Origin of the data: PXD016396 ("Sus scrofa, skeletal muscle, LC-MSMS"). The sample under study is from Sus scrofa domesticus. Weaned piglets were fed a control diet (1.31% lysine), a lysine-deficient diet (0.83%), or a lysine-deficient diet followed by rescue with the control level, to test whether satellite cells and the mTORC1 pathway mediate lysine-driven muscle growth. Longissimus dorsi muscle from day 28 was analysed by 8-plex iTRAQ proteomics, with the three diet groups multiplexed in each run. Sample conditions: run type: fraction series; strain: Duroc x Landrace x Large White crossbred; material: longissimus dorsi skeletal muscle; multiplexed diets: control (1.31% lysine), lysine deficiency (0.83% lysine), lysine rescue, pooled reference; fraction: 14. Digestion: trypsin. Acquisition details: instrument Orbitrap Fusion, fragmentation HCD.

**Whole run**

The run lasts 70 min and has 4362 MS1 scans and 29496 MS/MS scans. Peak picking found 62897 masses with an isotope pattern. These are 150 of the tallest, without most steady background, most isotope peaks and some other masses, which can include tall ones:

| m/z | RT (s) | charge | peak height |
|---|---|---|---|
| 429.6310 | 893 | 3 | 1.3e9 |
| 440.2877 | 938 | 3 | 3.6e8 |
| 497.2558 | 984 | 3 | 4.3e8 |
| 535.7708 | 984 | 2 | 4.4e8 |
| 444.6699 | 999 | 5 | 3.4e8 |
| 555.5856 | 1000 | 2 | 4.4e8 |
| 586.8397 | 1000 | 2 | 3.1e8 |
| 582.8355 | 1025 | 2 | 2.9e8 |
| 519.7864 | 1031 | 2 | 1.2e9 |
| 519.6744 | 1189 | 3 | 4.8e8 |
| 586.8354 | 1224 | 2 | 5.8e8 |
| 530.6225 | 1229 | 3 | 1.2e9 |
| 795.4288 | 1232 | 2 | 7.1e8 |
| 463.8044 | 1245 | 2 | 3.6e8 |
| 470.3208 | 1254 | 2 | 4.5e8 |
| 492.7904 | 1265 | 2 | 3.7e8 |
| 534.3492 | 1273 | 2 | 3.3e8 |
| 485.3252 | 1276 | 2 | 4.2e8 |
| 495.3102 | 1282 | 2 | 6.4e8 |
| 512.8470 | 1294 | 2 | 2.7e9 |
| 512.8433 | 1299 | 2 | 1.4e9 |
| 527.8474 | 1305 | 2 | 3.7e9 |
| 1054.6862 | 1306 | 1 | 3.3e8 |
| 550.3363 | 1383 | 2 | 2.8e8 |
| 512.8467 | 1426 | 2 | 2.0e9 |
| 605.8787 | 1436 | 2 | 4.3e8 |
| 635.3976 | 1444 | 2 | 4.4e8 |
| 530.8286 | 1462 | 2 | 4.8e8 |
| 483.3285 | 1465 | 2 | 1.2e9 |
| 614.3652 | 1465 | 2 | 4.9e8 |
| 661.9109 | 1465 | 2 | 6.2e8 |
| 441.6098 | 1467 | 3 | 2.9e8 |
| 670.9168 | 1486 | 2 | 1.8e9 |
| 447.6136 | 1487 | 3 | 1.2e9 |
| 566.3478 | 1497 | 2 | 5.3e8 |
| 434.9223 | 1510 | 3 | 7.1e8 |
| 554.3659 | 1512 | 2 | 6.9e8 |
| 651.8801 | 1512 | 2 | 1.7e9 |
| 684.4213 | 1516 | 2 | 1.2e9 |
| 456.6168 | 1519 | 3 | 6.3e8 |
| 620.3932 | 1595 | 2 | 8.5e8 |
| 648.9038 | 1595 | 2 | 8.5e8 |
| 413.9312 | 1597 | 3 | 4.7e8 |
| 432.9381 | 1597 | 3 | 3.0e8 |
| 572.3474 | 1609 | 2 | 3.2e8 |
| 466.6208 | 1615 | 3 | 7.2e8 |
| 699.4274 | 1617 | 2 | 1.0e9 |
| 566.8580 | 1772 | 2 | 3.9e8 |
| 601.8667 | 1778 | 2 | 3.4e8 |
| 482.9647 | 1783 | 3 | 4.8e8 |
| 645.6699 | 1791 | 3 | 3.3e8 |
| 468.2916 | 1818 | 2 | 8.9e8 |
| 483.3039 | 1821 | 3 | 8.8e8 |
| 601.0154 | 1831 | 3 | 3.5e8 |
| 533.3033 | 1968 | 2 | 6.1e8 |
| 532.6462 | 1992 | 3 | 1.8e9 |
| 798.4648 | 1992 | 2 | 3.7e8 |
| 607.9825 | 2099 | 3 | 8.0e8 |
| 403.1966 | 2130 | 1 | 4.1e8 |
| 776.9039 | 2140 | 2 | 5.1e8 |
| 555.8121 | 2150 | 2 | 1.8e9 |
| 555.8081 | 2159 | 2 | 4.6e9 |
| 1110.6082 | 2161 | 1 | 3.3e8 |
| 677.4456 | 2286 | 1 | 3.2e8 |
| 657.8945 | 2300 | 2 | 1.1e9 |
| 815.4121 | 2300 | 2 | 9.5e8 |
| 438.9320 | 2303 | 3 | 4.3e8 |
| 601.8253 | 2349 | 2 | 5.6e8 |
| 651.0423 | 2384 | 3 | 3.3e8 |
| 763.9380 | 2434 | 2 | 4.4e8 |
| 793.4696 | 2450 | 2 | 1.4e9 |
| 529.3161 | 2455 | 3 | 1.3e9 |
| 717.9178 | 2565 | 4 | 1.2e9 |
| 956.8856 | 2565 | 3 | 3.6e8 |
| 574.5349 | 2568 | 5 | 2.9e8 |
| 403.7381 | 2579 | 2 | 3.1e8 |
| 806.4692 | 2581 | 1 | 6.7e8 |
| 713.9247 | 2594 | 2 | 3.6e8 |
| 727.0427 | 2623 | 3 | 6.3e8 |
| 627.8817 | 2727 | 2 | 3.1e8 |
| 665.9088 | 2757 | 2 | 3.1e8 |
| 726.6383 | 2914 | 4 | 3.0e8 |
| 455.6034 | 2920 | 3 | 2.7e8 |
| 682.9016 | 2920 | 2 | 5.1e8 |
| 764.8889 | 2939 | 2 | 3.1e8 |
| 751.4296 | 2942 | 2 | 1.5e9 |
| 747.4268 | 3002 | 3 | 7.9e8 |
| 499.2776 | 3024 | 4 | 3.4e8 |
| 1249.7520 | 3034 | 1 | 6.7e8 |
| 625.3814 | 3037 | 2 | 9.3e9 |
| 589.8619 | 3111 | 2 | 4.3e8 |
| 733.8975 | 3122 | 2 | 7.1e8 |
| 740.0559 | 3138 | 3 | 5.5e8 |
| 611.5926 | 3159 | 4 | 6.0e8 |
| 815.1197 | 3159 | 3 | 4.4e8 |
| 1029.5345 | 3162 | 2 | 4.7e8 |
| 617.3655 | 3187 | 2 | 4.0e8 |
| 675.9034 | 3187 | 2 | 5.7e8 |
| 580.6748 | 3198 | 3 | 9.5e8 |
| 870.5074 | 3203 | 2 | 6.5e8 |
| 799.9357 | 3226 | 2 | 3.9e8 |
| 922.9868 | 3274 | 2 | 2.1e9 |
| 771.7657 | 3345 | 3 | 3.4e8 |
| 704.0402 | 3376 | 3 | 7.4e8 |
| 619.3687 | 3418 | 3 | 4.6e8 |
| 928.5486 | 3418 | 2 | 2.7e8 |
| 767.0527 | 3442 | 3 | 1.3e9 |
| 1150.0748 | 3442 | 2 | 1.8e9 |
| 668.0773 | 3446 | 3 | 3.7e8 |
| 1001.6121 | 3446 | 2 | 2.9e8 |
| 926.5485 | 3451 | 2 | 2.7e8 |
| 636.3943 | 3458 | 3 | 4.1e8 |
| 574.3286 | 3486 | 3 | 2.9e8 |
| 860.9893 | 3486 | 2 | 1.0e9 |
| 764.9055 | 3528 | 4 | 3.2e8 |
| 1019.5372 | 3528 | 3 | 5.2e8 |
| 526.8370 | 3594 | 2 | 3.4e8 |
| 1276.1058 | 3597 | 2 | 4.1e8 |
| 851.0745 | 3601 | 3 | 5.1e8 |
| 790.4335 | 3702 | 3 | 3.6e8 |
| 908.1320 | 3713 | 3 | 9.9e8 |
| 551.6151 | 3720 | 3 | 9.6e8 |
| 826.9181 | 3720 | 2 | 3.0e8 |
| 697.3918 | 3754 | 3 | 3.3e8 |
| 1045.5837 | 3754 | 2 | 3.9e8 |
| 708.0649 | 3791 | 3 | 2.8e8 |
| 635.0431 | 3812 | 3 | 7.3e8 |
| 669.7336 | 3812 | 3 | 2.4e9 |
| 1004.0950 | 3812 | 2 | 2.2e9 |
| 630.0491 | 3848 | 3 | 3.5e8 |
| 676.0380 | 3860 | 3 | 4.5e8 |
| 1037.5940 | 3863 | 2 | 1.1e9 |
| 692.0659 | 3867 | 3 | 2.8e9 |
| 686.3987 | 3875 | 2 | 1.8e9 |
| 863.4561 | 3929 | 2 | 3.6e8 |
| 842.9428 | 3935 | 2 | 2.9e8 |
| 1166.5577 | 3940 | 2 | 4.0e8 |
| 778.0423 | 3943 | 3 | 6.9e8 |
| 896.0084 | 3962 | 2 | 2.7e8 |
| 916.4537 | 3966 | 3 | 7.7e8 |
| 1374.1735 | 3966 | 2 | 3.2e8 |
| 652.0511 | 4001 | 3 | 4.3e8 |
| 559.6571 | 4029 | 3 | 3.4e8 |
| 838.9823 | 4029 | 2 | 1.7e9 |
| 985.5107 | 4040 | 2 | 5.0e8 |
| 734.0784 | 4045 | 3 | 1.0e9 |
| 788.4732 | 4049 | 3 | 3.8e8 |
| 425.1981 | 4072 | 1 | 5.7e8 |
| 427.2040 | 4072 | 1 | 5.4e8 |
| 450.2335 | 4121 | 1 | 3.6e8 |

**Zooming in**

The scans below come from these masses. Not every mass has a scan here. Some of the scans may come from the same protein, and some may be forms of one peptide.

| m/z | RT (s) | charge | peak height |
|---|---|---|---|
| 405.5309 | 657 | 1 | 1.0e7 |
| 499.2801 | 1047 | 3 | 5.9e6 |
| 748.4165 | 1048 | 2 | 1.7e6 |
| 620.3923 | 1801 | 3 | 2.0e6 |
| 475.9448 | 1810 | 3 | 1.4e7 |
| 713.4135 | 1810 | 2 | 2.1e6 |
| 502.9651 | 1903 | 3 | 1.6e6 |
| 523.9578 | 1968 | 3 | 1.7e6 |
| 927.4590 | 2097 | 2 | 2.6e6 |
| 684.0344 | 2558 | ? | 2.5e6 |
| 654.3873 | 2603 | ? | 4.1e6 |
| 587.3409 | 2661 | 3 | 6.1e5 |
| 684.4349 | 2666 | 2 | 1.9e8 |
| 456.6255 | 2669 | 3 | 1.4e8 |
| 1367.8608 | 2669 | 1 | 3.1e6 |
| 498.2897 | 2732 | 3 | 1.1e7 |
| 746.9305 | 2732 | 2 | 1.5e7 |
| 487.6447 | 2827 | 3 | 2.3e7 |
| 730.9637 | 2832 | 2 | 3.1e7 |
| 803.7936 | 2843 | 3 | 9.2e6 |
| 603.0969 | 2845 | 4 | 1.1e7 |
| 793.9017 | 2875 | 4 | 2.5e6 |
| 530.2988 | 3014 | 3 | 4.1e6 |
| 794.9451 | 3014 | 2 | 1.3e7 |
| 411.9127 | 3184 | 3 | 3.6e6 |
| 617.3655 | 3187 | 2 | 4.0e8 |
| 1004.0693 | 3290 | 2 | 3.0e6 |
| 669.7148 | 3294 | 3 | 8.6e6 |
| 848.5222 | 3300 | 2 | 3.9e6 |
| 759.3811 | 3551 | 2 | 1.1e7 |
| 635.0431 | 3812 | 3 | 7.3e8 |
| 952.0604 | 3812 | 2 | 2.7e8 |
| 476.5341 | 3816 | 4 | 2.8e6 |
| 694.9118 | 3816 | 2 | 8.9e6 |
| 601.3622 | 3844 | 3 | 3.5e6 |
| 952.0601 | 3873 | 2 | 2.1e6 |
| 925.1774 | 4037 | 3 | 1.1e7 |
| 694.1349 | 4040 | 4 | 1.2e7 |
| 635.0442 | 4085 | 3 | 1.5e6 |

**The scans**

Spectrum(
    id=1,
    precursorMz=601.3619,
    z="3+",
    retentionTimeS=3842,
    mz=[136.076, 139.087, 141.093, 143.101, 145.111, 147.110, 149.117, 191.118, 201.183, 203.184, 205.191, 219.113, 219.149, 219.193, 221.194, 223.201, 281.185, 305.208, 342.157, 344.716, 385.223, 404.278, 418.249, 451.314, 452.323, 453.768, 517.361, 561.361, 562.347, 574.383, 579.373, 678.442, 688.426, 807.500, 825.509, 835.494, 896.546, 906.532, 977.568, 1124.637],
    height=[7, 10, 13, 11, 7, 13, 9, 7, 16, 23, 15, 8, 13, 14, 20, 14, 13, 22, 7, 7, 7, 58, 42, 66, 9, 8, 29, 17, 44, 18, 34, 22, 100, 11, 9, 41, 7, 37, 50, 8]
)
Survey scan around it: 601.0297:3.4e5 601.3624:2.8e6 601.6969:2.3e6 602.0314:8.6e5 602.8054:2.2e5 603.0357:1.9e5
Fragment assignments: 451.314 [y1 +K(itraq8)]; 579.373 [y2 +Q]; 678.442 [y3 +V]; 825.509 [y4 +F]; 896.546 [y5 +A]; 404.278 [b1 +(itraq8)-V]; 517.361 [b2 +L]; 574.383 [b3 +G]; 688.426 [b4 +N]; 835.494 [b5 +F]; 906.532 [b6 +A]; 977.568 [b7 +A]; 1124.637 [b8 +F]; 561.361 [y2-H2O]; 562.347 [y2-NH3]; 807.500 [y4-H2O]; 191.118 [int(FA-CO)]; 219.113 [int(FA)]
Candidates:
1. (itraq8)-VLGNFAAFVQK(itraq8) [firm]

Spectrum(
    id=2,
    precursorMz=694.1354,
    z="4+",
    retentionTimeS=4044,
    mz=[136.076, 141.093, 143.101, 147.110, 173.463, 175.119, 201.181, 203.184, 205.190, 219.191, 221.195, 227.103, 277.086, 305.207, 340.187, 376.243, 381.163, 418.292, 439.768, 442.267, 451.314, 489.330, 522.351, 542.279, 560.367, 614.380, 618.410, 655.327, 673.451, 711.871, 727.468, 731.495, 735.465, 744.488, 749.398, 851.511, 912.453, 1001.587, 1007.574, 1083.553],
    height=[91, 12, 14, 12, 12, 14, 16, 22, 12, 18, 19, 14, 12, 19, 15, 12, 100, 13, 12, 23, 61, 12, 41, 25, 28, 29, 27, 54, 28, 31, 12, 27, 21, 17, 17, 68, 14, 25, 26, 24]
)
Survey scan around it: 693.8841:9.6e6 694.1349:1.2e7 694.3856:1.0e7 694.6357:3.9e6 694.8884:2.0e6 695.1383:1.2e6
Fragment assignments: 451.314 [y1 +K(itraq8)]; 614.380 [y2 +Y]; 727.468 [y3 +I]; 442.267 [b1 +(itraq8)-H]; 1083.553 [b6]; 542.279 [b6++]; 655.327 [b8++ +PE]; 711.871 [b9++ +L]; 340.187 [int(PEL)]; 136.076 [Y immonium]
Candidates:
1. (itraq8)-HPYFYAPELLYYAIIYK(itraq8) via the M+1 peak [good]

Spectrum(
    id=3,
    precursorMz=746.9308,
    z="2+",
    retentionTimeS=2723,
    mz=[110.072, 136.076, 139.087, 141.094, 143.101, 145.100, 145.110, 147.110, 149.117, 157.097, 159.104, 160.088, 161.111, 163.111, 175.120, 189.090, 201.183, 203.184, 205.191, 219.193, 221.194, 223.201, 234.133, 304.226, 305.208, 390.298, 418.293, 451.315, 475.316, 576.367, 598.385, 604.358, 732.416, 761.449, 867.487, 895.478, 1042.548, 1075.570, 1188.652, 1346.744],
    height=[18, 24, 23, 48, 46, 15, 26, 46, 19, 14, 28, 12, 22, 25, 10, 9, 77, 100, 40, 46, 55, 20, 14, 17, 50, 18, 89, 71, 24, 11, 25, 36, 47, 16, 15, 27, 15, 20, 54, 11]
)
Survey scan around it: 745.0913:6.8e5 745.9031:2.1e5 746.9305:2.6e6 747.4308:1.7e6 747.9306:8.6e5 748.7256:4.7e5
Fragment assignments: 451.315 [y1 +K(itraq8)]; 598.385 [y2 +F]; 761.449 [y3 +Y]; 1075.570 [y6 +GEQ]; 418.293 [b1 +(itraq8)-L]; 475.316 [b2 +G]; 604.358 [b3 +E]; 732.416 [b4 +Q]; 895.478 [b5 +Y]; 1042.548 [b6 +F]; 390.298 [a1]; 576.367 [a3]; 867.487 [a5]; 136.076 [Y immonium]
Candidates:
1. (itraq8)-LGEQYFK(itraq8) [firm]

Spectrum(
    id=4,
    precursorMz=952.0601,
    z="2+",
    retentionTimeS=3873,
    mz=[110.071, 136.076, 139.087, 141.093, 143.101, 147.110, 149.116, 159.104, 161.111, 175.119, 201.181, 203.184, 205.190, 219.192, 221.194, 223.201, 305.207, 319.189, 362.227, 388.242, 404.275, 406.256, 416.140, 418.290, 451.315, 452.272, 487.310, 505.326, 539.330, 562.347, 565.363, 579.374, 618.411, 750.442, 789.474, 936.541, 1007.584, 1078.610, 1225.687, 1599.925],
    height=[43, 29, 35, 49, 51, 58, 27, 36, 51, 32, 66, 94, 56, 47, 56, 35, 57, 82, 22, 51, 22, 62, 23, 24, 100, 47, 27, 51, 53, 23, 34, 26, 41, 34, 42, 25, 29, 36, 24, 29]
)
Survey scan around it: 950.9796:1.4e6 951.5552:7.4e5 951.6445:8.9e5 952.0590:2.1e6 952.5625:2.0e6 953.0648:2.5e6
Compared with scan 1, this peptide measures about 101.04 Da heavier. Shared peaks include scan 1's y1 and y2. Moved by the same mass: that scan's b1 to 505.326 (b2 here), b2 to 618.411 (b3 here), b4 to 789.474 (b5 here), b5 to 936.541 (b6 here), b6 to 1007.584 (b7 here).
Fragment assignments: 451.315 [y1 +K(itraq8)]; 579.374 [y2 +Q]; 406.256 [b1 +(itraq8)-T]; 505.326 [b2 +V]; 618.411 [b3 +L]; 789.474 [b5 +GN]; 936.541 [b6 +F]; 1007.584 [b7 +A]; 1078.610 [b8 +A]; 1225.687 [b9 +F]; 562.347 [y2-NH3]; 487.310 [b2-H2O]
Candidates:
1. (itraq8)-TVLGNFAAFVQK(itraq8) [firm]

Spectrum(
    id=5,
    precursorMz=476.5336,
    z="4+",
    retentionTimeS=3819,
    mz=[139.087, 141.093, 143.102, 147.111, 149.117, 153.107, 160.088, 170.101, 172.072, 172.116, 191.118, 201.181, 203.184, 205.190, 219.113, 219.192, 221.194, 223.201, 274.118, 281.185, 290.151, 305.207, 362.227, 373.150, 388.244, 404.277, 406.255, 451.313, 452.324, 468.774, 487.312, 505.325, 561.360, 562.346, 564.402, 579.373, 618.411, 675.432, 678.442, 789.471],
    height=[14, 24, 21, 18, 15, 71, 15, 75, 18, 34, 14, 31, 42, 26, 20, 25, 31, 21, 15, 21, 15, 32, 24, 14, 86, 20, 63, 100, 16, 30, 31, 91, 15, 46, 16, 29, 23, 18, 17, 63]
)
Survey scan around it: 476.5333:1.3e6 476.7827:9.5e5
Same neutral mass as scan 4, at another charge. Shared peaks include scan 4's b1, b2, b3, b5, y1 and y2.
Fragment assignments: 451.313 [y1 +K(itraq8)]; 579.373 [y2 +Q]; 678.442 [y3 +V]; 406.255 [b1 +(itraq8)-T]; 505.325 [b2 +V]; 618.411 [b3 +L]; 675.432 [b4 +G]; 789.471 [b5 +N]; 561.360 [y2-H2O]; 562.346 [y2-NH3]; 487.312 [b2-H2O]
Candidates:
1. (itraq8)-TVLGNFAAFVQK(itraq8) [firm]

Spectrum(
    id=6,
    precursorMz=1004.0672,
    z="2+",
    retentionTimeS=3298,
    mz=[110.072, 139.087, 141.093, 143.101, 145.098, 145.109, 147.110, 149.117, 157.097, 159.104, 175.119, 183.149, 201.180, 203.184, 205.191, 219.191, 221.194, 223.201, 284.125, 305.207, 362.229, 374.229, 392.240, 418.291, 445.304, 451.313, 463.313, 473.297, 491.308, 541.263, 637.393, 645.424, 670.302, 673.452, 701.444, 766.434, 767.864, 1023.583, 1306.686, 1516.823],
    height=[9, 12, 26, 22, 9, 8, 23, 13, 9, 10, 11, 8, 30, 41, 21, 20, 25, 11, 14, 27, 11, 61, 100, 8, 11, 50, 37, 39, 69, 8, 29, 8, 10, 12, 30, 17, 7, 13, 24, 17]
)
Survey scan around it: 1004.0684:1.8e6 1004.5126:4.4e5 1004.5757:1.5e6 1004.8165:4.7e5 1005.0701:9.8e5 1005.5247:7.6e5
Fragment assignments: 451.313 [y1 +K(itraq8)]; 637.393 [y2 +W]; 766.434 [y3 +E]; 1306.686 [y9]; 1516.823 [y11 +PL]; 392.240 [b1 +(itraq8)-S]; 491.308 [b2 +V]; 701.444 [b4 +PL]; 473.297 [b2-H2O]; 463.313 [a2]; 673.452 [a4]; 157.097 [int(GV)]; 284.125 [int(PAD)]
Candidates:
1. (itraq8)-SVPLPADTGVEWK(itraq8) [firm]

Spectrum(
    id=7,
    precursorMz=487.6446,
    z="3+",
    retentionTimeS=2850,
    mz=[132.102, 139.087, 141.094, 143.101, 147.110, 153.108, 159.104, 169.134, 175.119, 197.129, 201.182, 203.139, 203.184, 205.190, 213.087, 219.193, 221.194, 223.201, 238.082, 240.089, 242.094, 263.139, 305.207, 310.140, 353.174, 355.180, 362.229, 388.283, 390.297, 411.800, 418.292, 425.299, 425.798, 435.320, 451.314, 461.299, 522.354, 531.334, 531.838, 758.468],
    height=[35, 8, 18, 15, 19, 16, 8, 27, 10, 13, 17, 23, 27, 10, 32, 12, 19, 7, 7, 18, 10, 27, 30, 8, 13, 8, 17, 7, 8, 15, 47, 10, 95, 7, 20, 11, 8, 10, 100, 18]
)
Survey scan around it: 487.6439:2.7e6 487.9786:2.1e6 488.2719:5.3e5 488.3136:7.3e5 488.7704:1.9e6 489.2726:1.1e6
Fragment assignments: 132.102 [y1 +L]; 203.139 [y2 +A]; 418.292 [b1 +(itraq8)-L]; 425.798 [b2++ +K(itraq8)]; 531.838 [b4++ +PD]; 390.297 [a1]; 310.140 [int(PDP)]
Candidates:
1. (itraq8)-LK(itraq8)PDPVAL [firm]

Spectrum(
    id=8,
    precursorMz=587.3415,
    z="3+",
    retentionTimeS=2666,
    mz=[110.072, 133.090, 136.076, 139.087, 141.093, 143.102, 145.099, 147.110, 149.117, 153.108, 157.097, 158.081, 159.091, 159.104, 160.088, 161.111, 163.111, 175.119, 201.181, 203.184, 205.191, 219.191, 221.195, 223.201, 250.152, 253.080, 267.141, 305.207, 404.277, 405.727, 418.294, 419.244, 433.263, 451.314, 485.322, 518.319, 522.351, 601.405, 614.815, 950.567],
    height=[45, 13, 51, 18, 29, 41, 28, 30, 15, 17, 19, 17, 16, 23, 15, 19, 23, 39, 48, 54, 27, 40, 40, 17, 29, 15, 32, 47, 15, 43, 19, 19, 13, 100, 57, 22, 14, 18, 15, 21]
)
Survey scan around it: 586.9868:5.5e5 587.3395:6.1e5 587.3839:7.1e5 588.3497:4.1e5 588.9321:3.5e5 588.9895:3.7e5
Fragment assignments: 175.119 [y1 +R]; 601.405 [y5]; 950.567 [y8 +YSV]; 405.727 [b4++]; 614.815 [b8-H2O++]; 110.072 [H immonium]; 136.076 [Y immonium]
Candidates:
1. (itraq8)-RHPDYSVSLLLR [good]

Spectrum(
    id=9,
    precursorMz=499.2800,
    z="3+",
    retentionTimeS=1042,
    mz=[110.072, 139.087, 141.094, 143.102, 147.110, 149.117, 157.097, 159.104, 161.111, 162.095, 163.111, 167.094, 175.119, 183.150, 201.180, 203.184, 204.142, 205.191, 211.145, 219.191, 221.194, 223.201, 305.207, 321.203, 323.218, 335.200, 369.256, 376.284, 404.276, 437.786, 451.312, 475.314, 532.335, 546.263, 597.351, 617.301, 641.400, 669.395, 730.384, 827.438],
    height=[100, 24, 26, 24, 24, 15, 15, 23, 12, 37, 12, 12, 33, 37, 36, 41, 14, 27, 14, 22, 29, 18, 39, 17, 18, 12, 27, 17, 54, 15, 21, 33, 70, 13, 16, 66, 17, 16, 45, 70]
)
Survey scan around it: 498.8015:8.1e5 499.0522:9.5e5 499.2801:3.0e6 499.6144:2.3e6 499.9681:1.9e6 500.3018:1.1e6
Fragment assignments: 175.119 [y1 +R]; 546.263 [y4 +QNE]; 617.301 [y5 +A]; 730.384 [y6 +L]; 827.438 [y7 +P]; 404.276 [b1 +(itraq8)-V]; 475.314 [b2 +A]; 532.335 [b3 +G]; 669.395 [b4 +H]; 335.200 [b4++]; 376.284 [a1]; 641.400 [a4]; 183.150 [int(PL-CO)]; 211.145 [int(PL)]; 110.072 [H immonium]
Candidates:
1. (itraq8)-VAGHPLAQNER [firm]

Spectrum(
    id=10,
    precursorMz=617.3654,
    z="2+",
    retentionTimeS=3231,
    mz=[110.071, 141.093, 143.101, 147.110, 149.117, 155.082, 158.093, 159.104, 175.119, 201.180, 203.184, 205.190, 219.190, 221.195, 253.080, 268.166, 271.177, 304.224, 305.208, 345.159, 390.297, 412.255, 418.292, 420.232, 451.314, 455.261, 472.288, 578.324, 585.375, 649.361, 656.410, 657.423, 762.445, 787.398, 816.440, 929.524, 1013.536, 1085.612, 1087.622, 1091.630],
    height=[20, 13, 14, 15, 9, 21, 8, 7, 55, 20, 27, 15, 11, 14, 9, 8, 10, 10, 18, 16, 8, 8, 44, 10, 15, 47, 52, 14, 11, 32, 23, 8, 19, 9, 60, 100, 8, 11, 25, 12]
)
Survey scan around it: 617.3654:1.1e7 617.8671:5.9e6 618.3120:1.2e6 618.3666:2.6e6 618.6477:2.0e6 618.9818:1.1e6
Fragment assignments: 175.119 [y1 +R]; 472.288 [y4 +PSL]; 585.375 [y5 +I]; 656.410 [y6 +A]; 816.440 [y7 +C(cam)]; 418.292 [b1 +(itraq8)-L]; 578.324 [b2 +C(cam)]; 649.361 [b3 +A]; 762.445 [b4 +I]; 158.093 [y1-NH3]; 271.177 [y2-NH3]; 455.261 [y4-NH3]; 390.297 [a1]; 345.159 [int(C(cam)AI)]
Candidates:
1. (itraq8)-LC(cam)AIPSLR [firm]

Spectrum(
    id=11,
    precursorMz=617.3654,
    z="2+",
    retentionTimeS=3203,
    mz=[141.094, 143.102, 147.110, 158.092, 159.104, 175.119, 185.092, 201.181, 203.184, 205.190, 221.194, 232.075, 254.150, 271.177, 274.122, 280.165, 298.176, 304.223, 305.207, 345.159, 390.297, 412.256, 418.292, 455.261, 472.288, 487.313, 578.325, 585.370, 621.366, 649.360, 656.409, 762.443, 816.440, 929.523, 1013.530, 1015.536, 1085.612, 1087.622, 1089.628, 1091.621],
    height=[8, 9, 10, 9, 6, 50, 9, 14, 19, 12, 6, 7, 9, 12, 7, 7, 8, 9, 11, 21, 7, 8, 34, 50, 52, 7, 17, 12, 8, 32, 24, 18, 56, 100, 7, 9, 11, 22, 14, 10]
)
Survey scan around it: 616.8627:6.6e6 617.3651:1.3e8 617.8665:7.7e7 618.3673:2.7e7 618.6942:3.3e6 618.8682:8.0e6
The same precursor as scan 10 and at about the same time. Shared peaks include that scan's b2, b3, b4, y1, y4, y5, y6 and y7.
Fragment assignments: 175.119 [y1 +R]; 472.288 [y4 +PSL]; 585.370 [y5 +I]; 656.409 [y6 +A]; 816.440 [y7 +C(cam)]; 418.292 [b1 +(itraq8)-L]; 578.325 [b2 +C(cam)]; 649.360 [b3 +A]; 762.443 [b4 +I]; 158.092 [y1-NH3]; 271.177 [y2-NH3]; 455.261 [y4-NH3]; 390.297 [a1]; 621.366 [a3]; 185.092 [int(PS)]; 232.075 [int(C(cam)A)]; 280.165 [int(IPS-H2O)]; 298.176 [int(IPS)]; 345.159 [int(C(cam)AI)]
Candidates:
1. (itraq8)-LC(cam)AIPSLR [firm]

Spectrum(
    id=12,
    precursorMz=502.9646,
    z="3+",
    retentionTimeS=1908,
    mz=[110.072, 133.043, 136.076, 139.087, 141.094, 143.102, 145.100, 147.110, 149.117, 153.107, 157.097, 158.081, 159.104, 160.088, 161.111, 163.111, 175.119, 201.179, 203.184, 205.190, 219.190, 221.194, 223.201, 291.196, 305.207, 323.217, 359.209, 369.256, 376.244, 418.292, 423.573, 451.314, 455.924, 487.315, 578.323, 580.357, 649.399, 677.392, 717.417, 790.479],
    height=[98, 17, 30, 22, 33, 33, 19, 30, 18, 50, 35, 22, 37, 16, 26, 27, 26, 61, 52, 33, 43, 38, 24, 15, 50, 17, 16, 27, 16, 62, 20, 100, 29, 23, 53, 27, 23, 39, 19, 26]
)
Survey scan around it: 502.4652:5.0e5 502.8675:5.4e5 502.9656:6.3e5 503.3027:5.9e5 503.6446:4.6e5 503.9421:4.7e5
Fragment assignments: 451.314 [y1 +K(itraq8)]; 580.357 [y2 +E]; 717.417 [y3 +H]; 359.209 [y3++]; 418.292 [b1 +(itraq8)-L]; 578.323 [b2 +C(cam)]; 677.392 [b3 +V]; 790.479 [b4 +L]; 649.399 [a3]; 110.072 [H immonium]; 133.043 [C(cam) immonium]
Candidates:
1. (itraq8)-LC(cam)VLHEK(itraq8) [good]

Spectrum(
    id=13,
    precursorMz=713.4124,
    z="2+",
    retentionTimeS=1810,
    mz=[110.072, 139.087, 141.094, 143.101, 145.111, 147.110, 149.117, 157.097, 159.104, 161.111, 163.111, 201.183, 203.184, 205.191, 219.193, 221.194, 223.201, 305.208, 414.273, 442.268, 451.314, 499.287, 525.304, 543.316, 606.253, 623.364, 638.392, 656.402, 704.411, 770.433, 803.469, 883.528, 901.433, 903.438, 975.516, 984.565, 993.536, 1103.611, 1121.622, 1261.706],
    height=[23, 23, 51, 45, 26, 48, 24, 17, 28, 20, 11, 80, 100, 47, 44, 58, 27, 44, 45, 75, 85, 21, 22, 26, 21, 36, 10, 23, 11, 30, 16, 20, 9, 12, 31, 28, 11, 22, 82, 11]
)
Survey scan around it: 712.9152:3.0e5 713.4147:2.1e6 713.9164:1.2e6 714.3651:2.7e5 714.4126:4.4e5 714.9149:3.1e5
Fragment assignments: 451.314 [y1 +K(itraq8)]; 623.364 [y3 +GD]; 770.433 [y4 +F]; 984.565 [y6 +TL]; 442.268 [b1 +(itraq8)-H]; 543.316 [b2 +T]; 656.402 [b3 +L]; 803.469 [b4 +F]; 975.516 [b6 +GD]; 525.304 [b2-H2O]; 638.392 [b3-H2O]; 414.273 [a1]; 704.411 [parent-H2O++]; 110.072 [H immonium]
Candidates:
1. (itraq8)-HTLFGDK(itraq8) [firm]

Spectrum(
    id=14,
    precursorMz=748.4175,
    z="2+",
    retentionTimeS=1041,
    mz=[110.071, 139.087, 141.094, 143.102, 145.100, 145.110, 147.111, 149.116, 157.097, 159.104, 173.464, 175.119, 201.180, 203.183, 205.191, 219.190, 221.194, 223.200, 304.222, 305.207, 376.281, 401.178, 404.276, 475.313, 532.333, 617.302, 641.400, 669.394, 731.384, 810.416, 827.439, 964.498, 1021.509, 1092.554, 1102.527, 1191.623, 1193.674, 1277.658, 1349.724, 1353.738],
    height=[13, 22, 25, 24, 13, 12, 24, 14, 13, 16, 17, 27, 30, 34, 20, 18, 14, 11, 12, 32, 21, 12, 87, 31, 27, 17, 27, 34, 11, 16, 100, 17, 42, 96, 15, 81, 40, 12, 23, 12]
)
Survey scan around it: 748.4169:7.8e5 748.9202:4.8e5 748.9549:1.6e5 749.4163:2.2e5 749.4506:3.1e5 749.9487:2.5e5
The same neutral mass as scan 9, in a different charge state and at about the same time. Shared peaks include that scan's b1, b2, b3, b4, y1, y5 and y7.
Fragment assignments: 175.119 [y1 +R]; 617.302 [y5]; 827.439 [y7 +PL]; 964.498 [y8 +H]; 1021.509 [y9 +G]; 1092.554 [y10 +A]; 404.276 [b1 +(itraq8)-V]; 475.313 [b2 +A]; 532.333 [b3 +G]; 669.394 [b4 +H]; 401.178 [y3-NH3]; 810.416 [y7-NH3]; 376.281 [a1]; 641.400 [a4]; 110.071 [H immonium]
Candidates:
1. (itraq8)-VAGHPLAQNER [firm]

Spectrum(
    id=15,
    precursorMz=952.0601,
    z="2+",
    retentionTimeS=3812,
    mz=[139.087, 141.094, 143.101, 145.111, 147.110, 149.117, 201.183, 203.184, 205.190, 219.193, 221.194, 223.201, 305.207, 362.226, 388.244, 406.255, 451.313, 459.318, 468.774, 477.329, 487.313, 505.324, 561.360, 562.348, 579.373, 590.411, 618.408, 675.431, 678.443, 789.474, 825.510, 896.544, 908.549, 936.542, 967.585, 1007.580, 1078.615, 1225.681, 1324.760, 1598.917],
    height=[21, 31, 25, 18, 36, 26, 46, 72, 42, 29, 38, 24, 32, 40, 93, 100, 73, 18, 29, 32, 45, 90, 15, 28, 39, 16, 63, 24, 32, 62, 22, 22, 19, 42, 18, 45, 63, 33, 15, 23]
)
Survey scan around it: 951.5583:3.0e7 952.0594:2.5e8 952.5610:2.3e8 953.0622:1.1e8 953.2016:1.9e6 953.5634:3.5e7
The same precursor as scan 4. Shared peaks include scan 4's b3, b5, b6, b7, b8, b9, y1 and y2.
Fragment assignments: 451.313 [y1 +K(itraq8)]; 579.373 [y2 +Q]; 678.443 [y3 +V]; 825.510 [y4 +F]; 896.544 [y5 +A]; 967.585 [y6 +A]; 406.255 [b1 +(itraq8)-T]; 505.324 [b2 +V]; 618.408 [b3 +L]; 675.431 [b4 +G]; 789.474 [b5 +N]; 936.542 [b6 +F]; 1007.580 [b7 +A]; 1078.615 [b8 +A]; 1225.681 [b9 +F]; 1324.760 [b10 +V]; 561.360 [y2-H2O]; 562.348 [y2-NH3]; 487.313 [b2-H2O]; 477.329 [a2]; 590.411 [a3]; 908.549 [a6]
Candidates:
1. (itraq8)-TVLGNFAAFVQK(itraq8) [firm]

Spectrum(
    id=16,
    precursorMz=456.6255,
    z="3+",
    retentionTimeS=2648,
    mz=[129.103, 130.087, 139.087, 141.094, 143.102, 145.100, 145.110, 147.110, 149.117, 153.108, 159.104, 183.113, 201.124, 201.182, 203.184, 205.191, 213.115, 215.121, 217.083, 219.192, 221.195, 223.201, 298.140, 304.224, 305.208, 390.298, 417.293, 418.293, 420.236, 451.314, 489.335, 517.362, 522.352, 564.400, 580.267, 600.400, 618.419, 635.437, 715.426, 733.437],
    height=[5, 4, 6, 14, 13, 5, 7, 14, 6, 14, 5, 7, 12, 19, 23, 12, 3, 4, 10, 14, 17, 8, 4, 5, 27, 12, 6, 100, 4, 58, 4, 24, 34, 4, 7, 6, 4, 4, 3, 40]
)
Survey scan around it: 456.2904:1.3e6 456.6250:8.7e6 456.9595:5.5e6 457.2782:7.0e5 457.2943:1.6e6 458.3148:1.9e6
Fragment assignments: 451.314 [y1 +K(itraq8)]; 522.352 [y2 +A]; 635.437 [y3 +L]; 418.293 [b1 +(itraq8)-I]; 517.362 [b2 +V]; 618.419 [b3 +T]; 733.437 [b4 +D]; 600.400 [b3-H2O]; 715.426 [b4-H2O]; 390.298 [a1]; 183.113 [int(VT-H2O)]; 201.124 [int(VT)]; 217.083 [int(TD)]; 305.208 [intact tag]
Candidates:
1. (itraq8)-IVTDLAK(itraq8) [firm]

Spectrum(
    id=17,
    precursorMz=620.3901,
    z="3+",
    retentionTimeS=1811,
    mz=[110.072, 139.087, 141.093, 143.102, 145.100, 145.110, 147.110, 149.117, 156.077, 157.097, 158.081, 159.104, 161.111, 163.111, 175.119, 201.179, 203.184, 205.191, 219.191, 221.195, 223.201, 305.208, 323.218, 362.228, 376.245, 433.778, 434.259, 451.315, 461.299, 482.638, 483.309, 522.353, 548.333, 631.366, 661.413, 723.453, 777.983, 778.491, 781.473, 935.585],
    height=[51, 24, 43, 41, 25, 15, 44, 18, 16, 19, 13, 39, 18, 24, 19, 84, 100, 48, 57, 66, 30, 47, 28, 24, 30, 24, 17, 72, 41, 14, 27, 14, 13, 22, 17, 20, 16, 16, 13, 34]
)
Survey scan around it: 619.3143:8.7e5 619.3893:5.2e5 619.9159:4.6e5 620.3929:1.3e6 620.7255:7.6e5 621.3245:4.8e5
Fragment assignments: 451.315 [y1 +K(itraq8)]; 522.353 [y2 +A]; 781.473 [y5 +TSA]; 434.259 [b1 +(itraq8)-E]; 433.778 [b2++ +K(itraq8)]; 483.309 [b3++ +V]
Candidates:
1. (itraq8)-EK(itraq8)VLTSAAK(itraq8) [good]

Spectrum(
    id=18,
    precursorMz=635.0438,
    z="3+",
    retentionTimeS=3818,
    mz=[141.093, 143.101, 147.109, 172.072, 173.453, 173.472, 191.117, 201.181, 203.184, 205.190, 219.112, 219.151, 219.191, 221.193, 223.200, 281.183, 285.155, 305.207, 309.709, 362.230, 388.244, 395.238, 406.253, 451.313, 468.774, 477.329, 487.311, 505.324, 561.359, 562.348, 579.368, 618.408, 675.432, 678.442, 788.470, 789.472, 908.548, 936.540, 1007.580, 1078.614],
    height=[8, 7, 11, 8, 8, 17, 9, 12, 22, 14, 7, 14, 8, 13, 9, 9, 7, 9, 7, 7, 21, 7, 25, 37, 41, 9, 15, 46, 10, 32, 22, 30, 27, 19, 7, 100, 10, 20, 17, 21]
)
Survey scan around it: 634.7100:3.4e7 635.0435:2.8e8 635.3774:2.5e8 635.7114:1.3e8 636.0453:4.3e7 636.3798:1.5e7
The same neutral mass as scan 4, at another charge. Recurring here: scan 4's b2, b3, b5, b6, b7, b8, y1 and y2.
Fragment assignments: 451.313 [y1 +K(itraq8)]; 579.368 [y2 +Q]; 678.442 [y3 +V]; 406.253 [b1 +(itraq8)-T]; 505.324 [b2 +V]; 618.408 [b3 +L]; 675.432 [b4 +G]; 789.472 [b5 +N]; 936.540 [b6 +F]; 1007.580 [b7 +A]; 1078.614 [b8 +A]; 561.359 [y2-H2O]; 562.348 [y2-NH3]; 487.311 [b2-H2O]; 477.329 [a2]; 908.548 [a6]; 172.072 [int(GN)]; 191.117 [int(FA-CO)]; 219.112 [int(FA)]; 285.155 [int(LGN)]
Candidates:
1. (itraq8)-TVLGNFAAFVQK(itraq8) [firm]

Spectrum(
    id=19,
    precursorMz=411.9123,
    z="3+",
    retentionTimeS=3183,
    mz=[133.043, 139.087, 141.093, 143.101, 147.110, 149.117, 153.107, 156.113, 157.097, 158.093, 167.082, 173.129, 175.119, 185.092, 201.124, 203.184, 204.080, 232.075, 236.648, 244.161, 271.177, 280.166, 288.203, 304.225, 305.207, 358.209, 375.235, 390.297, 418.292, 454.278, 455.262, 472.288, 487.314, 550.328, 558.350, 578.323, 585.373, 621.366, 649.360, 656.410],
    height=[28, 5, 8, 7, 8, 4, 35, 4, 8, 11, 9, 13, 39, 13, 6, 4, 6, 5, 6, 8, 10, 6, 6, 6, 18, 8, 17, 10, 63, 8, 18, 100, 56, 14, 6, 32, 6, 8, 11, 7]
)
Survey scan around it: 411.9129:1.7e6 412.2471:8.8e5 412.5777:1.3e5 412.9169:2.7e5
Same neutral mass as scan 10, in a different charge state. Recurring here: scan 10's b1, b2, b3, y1, y4, y5 and y6.
Fragment assignments: 175.119 [y1 +R]; 288.203 [y2 +L]; 375.235 [y3 +S]; 472.288 [y4 +P]; 236.648 [y4++]; 585.373 [y5 +I]; 656.410 [y6 +A]; 418.292 [b1 +(itraq8)-L]; 578.323 [b2 +C(cam)]; 649.360 [b3 +A]; 158.093 [y1-NH3]; 271.177 [y2-NH3]; 358.209 [y3-NH3]; 454.278 [y4-H2O]; 455.262 [y4-NH3]; 550.328 [a2]; 621.366 [a3]; 157.097 [int(PS-CO)]; 167.082 [int(PS-H2O)]; 173.129 [int(SL-CO)]; 185.092 [int(PS)]; 201.124 [int(SL)]; 204.080 [int(C(cam)A-CO)]; 232.075 [int(C(cam)A)]; 133.043 [C(cam) immonium]
Candidates:
1. (itraq8)-LC(cam)AIPSLR [firm]

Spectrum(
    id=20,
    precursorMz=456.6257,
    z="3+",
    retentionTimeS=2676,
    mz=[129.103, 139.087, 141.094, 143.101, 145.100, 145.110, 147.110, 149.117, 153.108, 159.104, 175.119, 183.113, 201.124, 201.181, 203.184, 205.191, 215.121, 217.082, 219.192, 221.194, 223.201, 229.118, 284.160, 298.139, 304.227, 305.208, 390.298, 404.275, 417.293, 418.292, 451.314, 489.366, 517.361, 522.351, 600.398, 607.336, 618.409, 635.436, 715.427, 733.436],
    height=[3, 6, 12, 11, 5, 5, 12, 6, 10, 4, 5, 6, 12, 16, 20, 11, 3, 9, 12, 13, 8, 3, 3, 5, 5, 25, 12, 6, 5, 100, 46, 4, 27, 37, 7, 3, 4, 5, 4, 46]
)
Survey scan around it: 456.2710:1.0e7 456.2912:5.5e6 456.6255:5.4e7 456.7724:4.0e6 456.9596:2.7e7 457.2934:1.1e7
The same precursor as scan 16 and at about the same time. Shared peaks include that scan's b1, b2, b3, b4, y1, y2 and y3.
Fragment assignments: 451.314 [y1 +K(itraq8)]; 522.351 [y2 +A]; 635.436 [y3 +L]; 418.292 [b1 +(itraq8)-I]; 517.361 [b2 +V]; 618.409 [b3 +T]; 733.436 [b4 +D]; 600.398 [b3-H2O]; 715.427 [b4-H2O]; 390.298 [a1]; 489.366 [a2]; 183.113 [int(VT-H2O)]; 201.124 [int(VT)]; 217.082 [int(TD)]; 229.118 [int(DL)]; 305.208 [intact tag]
Candidates:
1. (itraq8)-IVTDLAK(itraq8) [firm]

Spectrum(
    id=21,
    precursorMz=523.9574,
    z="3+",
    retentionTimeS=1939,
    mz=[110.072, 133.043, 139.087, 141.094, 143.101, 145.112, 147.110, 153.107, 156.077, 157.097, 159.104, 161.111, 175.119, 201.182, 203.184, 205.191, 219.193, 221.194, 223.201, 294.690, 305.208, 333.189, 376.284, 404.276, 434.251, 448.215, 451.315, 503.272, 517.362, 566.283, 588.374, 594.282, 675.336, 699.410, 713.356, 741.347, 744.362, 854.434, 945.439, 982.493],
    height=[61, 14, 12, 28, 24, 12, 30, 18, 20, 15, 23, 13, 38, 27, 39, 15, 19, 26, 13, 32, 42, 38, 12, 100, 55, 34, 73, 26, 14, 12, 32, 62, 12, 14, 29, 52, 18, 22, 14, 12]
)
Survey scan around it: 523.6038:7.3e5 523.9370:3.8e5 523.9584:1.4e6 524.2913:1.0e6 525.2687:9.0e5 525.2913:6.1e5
Fragment assignments: 451.315 [y1 +K(itraq8)]; 588.374 [y2 +H]; 294.690 [y2++]; 434.251 [b1 +(itraq8)-E]; 594.282 [b2 +C(cam)]; 741.347 [b3 +F]; 854.434 [b4 +L]; 982.493 [b5 +Q]; 699.410 [y3-NH3]; 566.283 [a2]; 713.356 [a3]; 110.072 [H immonium]; 133.043 [C(cam) immonium]
Candidates:
1. (itraq8)-EC(cam)FLQHK(itraq8) [firm]

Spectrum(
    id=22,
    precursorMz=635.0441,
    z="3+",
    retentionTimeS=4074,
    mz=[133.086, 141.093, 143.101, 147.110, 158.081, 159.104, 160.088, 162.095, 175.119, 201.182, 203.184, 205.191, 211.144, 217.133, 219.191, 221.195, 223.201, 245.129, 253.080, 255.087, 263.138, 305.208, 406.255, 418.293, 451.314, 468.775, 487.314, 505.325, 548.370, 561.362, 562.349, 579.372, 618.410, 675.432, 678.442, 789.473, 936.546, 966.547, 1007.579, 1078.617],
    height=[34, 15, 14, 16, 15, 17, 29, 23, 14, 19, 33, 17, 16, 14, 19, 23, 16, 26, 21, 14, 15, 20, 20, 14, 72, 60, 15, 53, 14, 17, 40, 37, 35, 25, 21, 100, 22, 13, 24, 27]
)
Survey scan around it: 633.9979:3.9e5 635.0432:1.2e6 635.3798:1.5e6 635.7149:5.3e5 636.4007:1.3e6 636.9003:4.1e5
Same precursor as scan 18, but 4 min later. The peaks in common include that scan's b4, b5, b6, b7, b8, y1, y2 and y3.
Fragment assignments: 451.314 [y1 +K(itraq8)]; 579.372 [y2 +Q]; 678.442 [y3 +V]; 406.255 [b1 +(itraq8)-T]; 505.325 [b2 +V]; 618.410 [b3 +L]; 675.432 [b4 +G]; 789.473 [b5 +N]; 936.546 [b6 +F]; 1007.579 [b7 +A]; 1078.617 [b8 +A]; 561.362 [y2-H2O]; 562.349 [y2-NH3]; 487.314 [b2-H2O]
Candidates:
1. (itraq8)-TVLGNFAAFVQK(itraq8) [firm]

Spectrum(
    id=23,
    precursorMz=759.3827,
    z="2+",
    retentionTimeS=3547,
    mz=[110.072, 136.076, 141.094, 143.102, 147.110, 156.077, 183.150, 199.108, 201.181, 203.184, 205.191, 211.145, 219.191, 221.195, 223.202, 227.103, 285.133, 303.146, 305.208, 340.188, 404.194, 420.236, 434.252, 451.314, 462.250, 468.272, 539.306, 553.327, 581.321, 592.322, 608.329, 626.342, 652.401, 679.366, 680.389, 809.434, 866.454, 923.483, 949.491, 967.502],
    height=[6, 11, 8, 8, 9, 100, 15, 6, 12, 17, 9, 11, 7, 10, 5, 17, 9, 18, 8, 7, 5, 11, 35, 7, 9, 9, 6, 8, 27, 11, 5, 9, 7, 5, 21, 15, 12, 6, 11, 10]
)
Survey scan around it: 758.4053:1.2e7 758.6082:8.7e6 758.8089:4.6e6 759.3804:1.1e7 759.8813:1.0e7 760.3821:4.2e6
Fragment assignments: 156.077 [y1 +H]; 303.146 [y2 +F]; 404.194 [y3 +T]; 434.252 [b1 +(itraq8)-E]; 581.321 [b2 +F]; 680.389 [b3 +V]; 809.434 [b4 +E]; 866.454 [b5 +G]; 967.502 [b6 +T]; 285.133 [y2-H2O]; 949.491 [b6-H2O]; 553.327 [a2]; 652.401 [a3]; 110.072 [H immonium]
Candidates:
1. (itraq8)-EFVEGTFTFH [firm]

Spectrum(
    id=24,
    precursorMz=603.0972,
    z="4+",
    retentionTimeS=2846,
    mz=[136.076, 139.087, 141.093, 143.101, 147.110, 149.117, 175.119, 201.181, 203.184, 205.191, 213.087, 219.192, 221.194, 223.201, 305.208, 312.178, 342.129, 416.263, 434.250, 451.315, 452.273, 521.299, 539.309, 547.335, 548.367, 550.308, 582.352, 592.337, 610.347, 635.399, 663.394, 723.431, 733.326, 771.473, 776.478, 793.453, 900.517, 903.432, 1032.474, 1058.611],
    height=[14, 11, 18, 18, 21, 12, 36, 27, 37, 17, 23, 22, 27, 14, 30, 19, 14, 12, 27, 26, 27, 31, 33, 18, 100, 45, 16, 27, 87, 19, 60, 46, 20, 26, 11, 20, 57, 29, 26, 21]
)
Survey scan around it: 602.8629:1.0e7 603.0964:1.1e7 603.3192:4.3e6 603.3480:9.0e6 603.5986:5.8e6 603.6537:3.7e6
Fragment assignments: 451.315 [y1 +K(itraq8)]; 548.367 [y2 +P]; 793.453 [y8++]; 900.517 [y10++ +LT]; 539.309 [b2 +(itraq8)-FS]; 610.347 [b3 +A]; 723.431 [b4 +L]; 521.299 [b2-H2O]; 592.337 [b3-H2O]; 582.352 [a3]; 213.087 [int(PD)]; 342.129 [int(PDE)]; 136.076 [Y immonium]
Candidates:
1. (itraq8)-FSALTPDETYK(itraq8)PK(itraq8) [firm]

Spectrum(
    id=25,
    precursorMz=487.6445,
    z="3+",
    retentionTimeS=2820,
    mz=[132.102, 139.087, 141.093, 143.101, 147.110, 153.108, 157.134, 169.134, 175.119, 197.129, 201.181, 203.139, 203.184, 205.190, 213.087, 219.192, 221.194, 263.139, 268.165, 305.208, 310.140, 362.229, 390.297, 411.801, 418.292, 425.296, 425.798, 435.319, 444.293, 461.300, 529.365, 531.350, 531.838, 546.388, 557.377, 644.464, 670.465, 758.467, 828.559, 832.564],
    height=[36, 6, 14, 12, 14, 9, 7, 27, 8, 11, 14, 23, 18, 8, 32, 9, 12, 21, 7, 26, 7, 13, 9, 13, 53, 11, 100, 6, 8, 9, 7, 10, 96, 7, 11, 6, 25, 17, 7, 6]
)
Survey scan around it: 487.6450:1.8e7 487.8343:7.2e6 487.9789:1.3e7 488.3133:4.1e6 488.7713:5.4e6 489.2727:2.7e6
The same precursor as scan 7 and at about the same time. The peaks in common include scan 7's b1, b2++, b4++, y1 and y2.
Fragment assignments: 132.102 [y1 +L]; 203.139 [y2 +A]; 418.292 [b1 +(itraq8)-L]; 425.798 [b2++ +K(itraq8)]; 531.838 [b4++ +PD]; 832.564 [b2-H2O]; 390.297 [a1]; 169.134 [int(PV-CO)]; 197.129 [int(PV)]; 213.087 [int(PD)]; 268.165 [int(PVA)]; 310.140 [int(PDP)]; 305.208 [intact tag]
Candidates:
1. (itraq8)-LK(itraq8)PDPVAL [firm]

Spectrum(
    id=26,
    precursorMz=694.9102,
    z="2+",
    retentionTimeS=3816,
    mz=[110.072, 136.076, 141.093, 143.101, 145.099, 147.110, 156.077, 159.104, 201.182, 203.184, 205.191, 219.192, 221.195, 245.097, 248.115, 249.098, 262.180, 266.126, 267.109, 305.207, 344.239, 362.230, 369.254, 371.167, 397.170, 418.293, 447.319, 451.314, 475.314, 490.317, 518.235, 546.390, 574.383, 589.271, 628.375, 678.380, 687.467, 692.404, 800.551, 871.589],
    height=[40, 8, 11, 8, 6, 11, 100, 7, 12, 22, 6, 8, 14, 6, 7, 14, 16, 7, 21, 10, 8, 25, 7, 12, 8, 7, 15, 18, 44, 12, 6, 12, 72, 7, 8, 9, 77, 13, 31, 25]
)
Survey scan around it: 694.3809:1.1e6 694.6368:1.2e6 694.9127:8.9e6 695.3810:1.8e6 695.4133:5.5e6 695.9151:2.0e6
Fragment assignments: 156.077 [y1 +H]; 371.167 [y3 +SQ]; 518.235 [y4 +F]; 589.271 [y5 +A]; 362.230 [b1 +(itraq8)-G]; 475.314 [b2 +L]; 574.383 [b3 +V]; 687.467 [b4 +L]; 800.551 [b5 +I]; 871.589 [b6 +A]; 266.126 [y2-H2O]; 267.109 [y2-NH3]; 447.319 [a2]; 546.390 [a3]; 110.072 [H immonium]
Candidates:
1. (itraq8)-GLVLIAFSQH [firm]

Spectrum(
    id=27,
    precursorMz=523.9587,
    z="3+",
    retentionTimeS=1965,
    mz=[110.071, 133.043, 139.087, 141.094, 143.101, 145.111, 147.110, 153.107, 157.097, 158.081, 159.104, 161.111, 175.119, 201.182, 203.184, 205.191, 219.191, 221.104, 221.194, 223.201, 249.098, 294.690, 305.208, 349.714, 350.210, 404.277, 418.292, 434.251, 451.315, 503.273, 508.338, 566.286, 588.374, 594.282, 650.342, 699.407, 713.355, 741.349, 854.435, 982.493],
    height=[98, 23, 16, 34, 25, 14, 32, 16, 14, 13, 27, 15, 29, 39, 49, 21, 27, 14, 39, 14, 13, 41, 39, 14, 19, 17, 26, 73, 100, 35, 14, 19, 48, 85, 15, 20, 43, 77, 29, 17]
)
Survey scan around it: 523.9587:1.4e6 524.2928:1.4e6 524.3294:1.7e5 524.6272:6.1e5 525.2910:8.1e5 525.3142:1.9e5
Same precursor as scan 21 and at about the same time. Shared peaks include that scan's b1, b2, b3, b4, b5, y1, y2 and y2++.
Fragment assignments: 451.315 [y1 +K(itraq8)]; 588.374 [y2 +H]; 294.690 [y2++]; 434.251 [b1 +(itraq8)-E]; 594.282 [b2 +C(cam)]; 741.349 [b3 +F]; 854.435 [b4 +L]; 982.493 [b5 +Q]; 699.407 [y3-NH3]; 350.210 [y3-NH3++]; 566.286 [a2]; 713.355 [a3]; 110.071 [H immonium]; 133.043 [C(cam) immonium]; 305.208 [intact tag]
Candidates:
1. (itraq8)-EC(cam)FLQHK(itraq8) [firm]

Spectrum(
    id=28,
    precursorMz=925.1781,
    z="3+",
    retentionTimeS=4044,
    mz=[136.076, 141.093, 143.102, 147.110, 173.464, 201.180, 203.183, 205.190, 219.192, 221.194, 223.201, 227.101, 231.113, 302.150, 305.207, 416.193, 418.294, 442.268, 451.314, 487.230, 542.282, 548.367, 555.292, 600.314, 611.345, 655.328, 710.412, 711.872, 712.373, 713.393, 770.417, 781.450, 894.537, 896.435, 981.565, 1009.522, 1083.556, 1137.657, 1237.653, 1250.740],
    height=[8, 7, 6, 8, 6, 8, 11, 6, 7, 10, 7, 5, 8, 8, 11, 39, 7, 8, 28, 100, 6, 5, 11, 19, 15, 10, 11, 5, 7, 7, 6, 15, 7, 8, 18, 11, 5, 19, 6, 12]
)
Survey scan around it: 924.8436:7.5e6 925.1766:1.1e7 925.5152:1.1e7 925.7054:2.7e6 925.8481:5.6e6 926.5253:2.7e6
Fragment assignments: 451.314 [y1 +K(itraq8)]; 442.268 [b1 +(itraq8)-H]; 1083.556 [b6]; 542.282 [b6++]; 655.328 [b8++ +PE]; 711.872 [b9++ +L]; 136.076 [Y immonium]; 712.373 [b9++ iso1]
Candidates:
1. (itraq8)-HPYFYAPELLYYAIIYK(itraq8) via the M+1 peak [fair]

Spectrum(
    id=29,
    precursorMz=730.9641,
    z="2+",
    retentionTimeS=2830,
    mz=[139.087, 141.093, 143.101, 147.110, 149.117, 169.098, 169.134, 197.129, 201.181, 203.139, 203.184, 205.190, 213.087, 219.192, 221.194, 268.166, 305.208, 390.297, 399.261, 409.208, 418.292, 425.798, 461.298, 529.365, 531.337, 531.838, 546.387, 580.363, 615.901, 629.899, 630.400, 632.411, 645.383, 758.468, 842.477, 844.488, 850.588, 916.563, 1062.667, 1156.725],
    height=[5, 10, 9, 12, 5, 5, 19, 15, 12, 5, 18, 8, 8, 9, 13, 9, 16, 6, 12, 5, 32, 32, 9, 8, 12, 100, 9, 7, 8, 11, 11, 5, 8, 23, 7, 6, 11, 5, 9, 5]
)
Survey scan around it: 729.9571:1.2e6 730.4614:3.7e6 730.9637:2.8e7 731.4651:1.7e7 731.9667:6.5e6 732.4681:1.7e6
The same neutral mass as scan 7, in a different charge state and at about the same time. Recurring here: that scan's b1, b4++ and y2.
Fragment assignments: 203.139 [y2 +AL]; 399.261 [y4 +PV]; 418.292 [b1 +(itraq8)-L]; 850.588 [b2 +K(itraq8)]; 1062.667 [b4 +PD]; 531.838 [b4++]; 580.363 [b5++ +P]; 629.899 [b6++ +V]; 390.297 [a1]; 268.166 [int(PVA)]; 645.383 [int(K(itraq8)PD)]; 305.208 [intact tag]; 630.400 [b6++ iso1]
Candidates:
1. (itraq8)-LK(itraq8)PDPVAL [good]

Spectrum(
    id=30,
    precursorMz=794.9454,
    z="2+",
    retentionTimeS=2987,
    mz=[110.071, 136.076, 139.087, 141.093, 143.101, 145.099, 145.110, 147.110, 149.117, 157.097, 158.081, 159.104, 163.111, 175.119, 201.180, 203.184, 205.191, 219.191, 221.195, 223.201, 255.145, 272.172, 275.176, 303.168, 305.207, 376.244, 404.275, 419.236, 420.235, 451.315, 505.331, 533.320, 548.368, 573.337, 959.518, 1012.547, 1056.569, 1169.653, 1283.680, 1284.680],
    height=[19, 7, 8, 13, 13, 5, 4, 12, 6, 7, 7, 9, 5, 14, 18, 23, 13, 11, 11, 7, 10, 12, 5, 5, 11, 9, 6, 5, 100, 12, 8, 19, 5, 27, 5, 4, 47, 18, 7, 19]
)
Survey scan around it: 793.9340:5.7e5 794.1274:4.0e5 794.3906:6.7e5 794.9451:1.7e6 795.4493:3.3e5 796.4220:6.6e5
Fragment assignments: 175.119 [y1 +R]; 272.172 [y2 +P]; 573.337 [y5 +TTV]; 959.518 [y9]; 1056.569 [y10 +P]; 1169.653 [y11 +I]; 533.320 [b2 +(itraq8)-DI]; 255.145 [y2-NH3]; 505.331 [a2]
Candidates:
1. (itraq8)-DIPGLTDTTVPR [firm]

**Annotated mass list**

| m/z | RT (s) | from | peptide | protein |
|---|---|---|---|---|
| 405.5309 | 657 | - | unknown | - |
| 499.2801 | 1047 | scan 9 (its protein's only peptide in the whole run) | (itraq8)-VAGHPLAQNER | SNX3 (rests on one peptide) |
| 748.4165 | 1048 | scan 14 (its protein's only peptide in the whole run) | (itraq8)-VAGHPLAQNER | SNX3 (rests on one peptide) |
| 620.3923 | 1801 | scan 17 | (itraq8)-EK(itraq8)VLTSAAK(itraq8) | ALB |
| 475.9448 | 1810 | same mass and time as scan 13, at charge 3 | (itraq8)-HTLFGDK(itraq8) | ALB |
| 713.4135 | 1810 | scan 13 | (itraq8)-HTLFGDK(itraq8) | ALB |
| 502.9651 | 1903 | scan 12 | (itraq8)-LC(cam)VLHEK(itraq8) | ALB |
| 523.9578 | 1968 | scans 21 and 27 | (itraq8)-EC(cam)FLQHK(itraq8) | ALB |
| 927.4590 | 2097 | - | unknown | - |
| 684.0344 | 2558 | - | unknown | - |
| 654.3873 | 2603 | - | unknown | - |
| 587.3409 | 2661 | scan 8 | (itraq8)-RHPDYSVSLLLR | ALB |
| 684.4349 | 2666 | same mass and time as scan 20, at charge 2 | (itraq8)-IVTDLAK(itraq8) | ALB |
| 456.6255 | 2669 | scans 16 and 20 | (itraq8)-IVTDLAK(itraq8) | ALB |
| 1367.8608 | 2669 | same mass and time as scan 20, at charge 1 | (itraq8)-IVTDLAK(itraq8) | ALB |
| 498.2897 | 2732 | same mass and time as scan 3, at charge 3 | (itraq8)-LGEQYFK(itraq8) | ALB |
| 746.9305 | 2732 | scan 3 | (itraq8)-LGEQYFK(itraq8) | ALB |
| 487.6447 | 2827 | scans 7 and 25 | (itraq8)-LK(itraq8)PDPVAL | ALB |
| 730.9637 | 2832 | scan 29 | (itraq8)-LK(itraq8)PDPVAL | ALB |
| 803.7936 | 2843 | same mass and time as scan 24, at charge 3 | (itraq8)-FSALTPDETYK(itraq8)PK(itraq8) | ALB |
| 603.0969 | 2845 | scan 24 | (itraq8)-FSALTPDETYK(itraq8)PK(itraq8) | ALB |
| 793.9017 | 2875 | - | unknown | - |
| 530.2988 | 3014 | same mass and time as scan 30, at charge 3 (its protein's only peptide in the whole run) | (itraq8)-DIPGLTDTTVPR | RPS6 (rests on one peptide) |
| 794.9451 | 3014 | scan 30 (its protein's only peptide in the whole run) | (itraq8)-DIPGLTDTTVPR | RPS6 (rests on one peptide) |
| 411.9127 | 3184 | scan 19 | (itraq8)-LC(cam)AIPSLR | ALB |
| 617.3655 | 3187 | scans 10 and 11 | (itraq8)-LC(cam)AIPSLR | ALB |
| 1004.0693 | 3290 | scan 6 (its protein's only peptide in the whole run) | (itraq8)-SVPLPADTGVEWK(itraq8) | STBD1 (rests on one peptide) |
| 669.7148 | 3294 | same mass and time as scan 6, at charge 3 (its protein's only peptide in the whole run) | (itraq8)-SVPLPADTGVEWK(itraq8) | STBD1 (rests on one peptide) |
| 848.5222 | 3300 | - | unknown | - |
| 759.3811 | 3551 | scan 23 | (itraq8)-EFVEGTFTFH | ALB |
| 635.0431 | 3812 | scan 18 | (itraq8)-TVLGNFAAFVQK(itraq8) | ALB |
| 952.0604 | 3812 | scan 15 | (itraq8)-TVLGNFAAFVQK(itraq8) | ALB |
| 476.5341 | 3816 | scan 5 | (itraq8)-TVLGNFAAFVQK(itraq8) | ALB |
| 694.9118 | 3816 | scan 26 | (itraq8)-GLVLIAFSQH | ALB |
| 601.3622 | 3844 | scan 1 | (itraq8)-VLGNFAAFVQK(itraq8) | ALB |
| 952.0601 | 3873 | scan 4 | (itraq8)-TVLGNFAAFVQK(itraq8) | ALB |
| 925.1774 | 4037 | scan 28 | (itraq8)-HPYFYAPELLYYAIIYK(itraq8) via the M+1 peak (uncertain) | ALB, if the peptide is right |
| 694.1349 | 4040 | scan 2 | (itraq8)-HPYFYAPELLYYAIIYK(itraq8) via the M+1 peak | ALB |
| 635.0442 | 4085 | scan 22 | (itraq8)-TVLGNFAAFVQK(itraq8) | ALB |

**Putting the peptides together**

- Scans 1, 2, 3, 4, 5, 7, 8, 10, 11, 12, 13, 15, 16, 17, 18, 19, 20, 21, 22, 23, 24, 25, 26, 27 and 29: 15 peptides of Albumin (ALB, P08835). These scans cover residues 38-54, 91-105, 124-130, 139-146, 169-185, 210-218, 257-263, 360-371, 483-489, 511-533 and 569-580 of its 607 residues. Scan 28 may belong here too.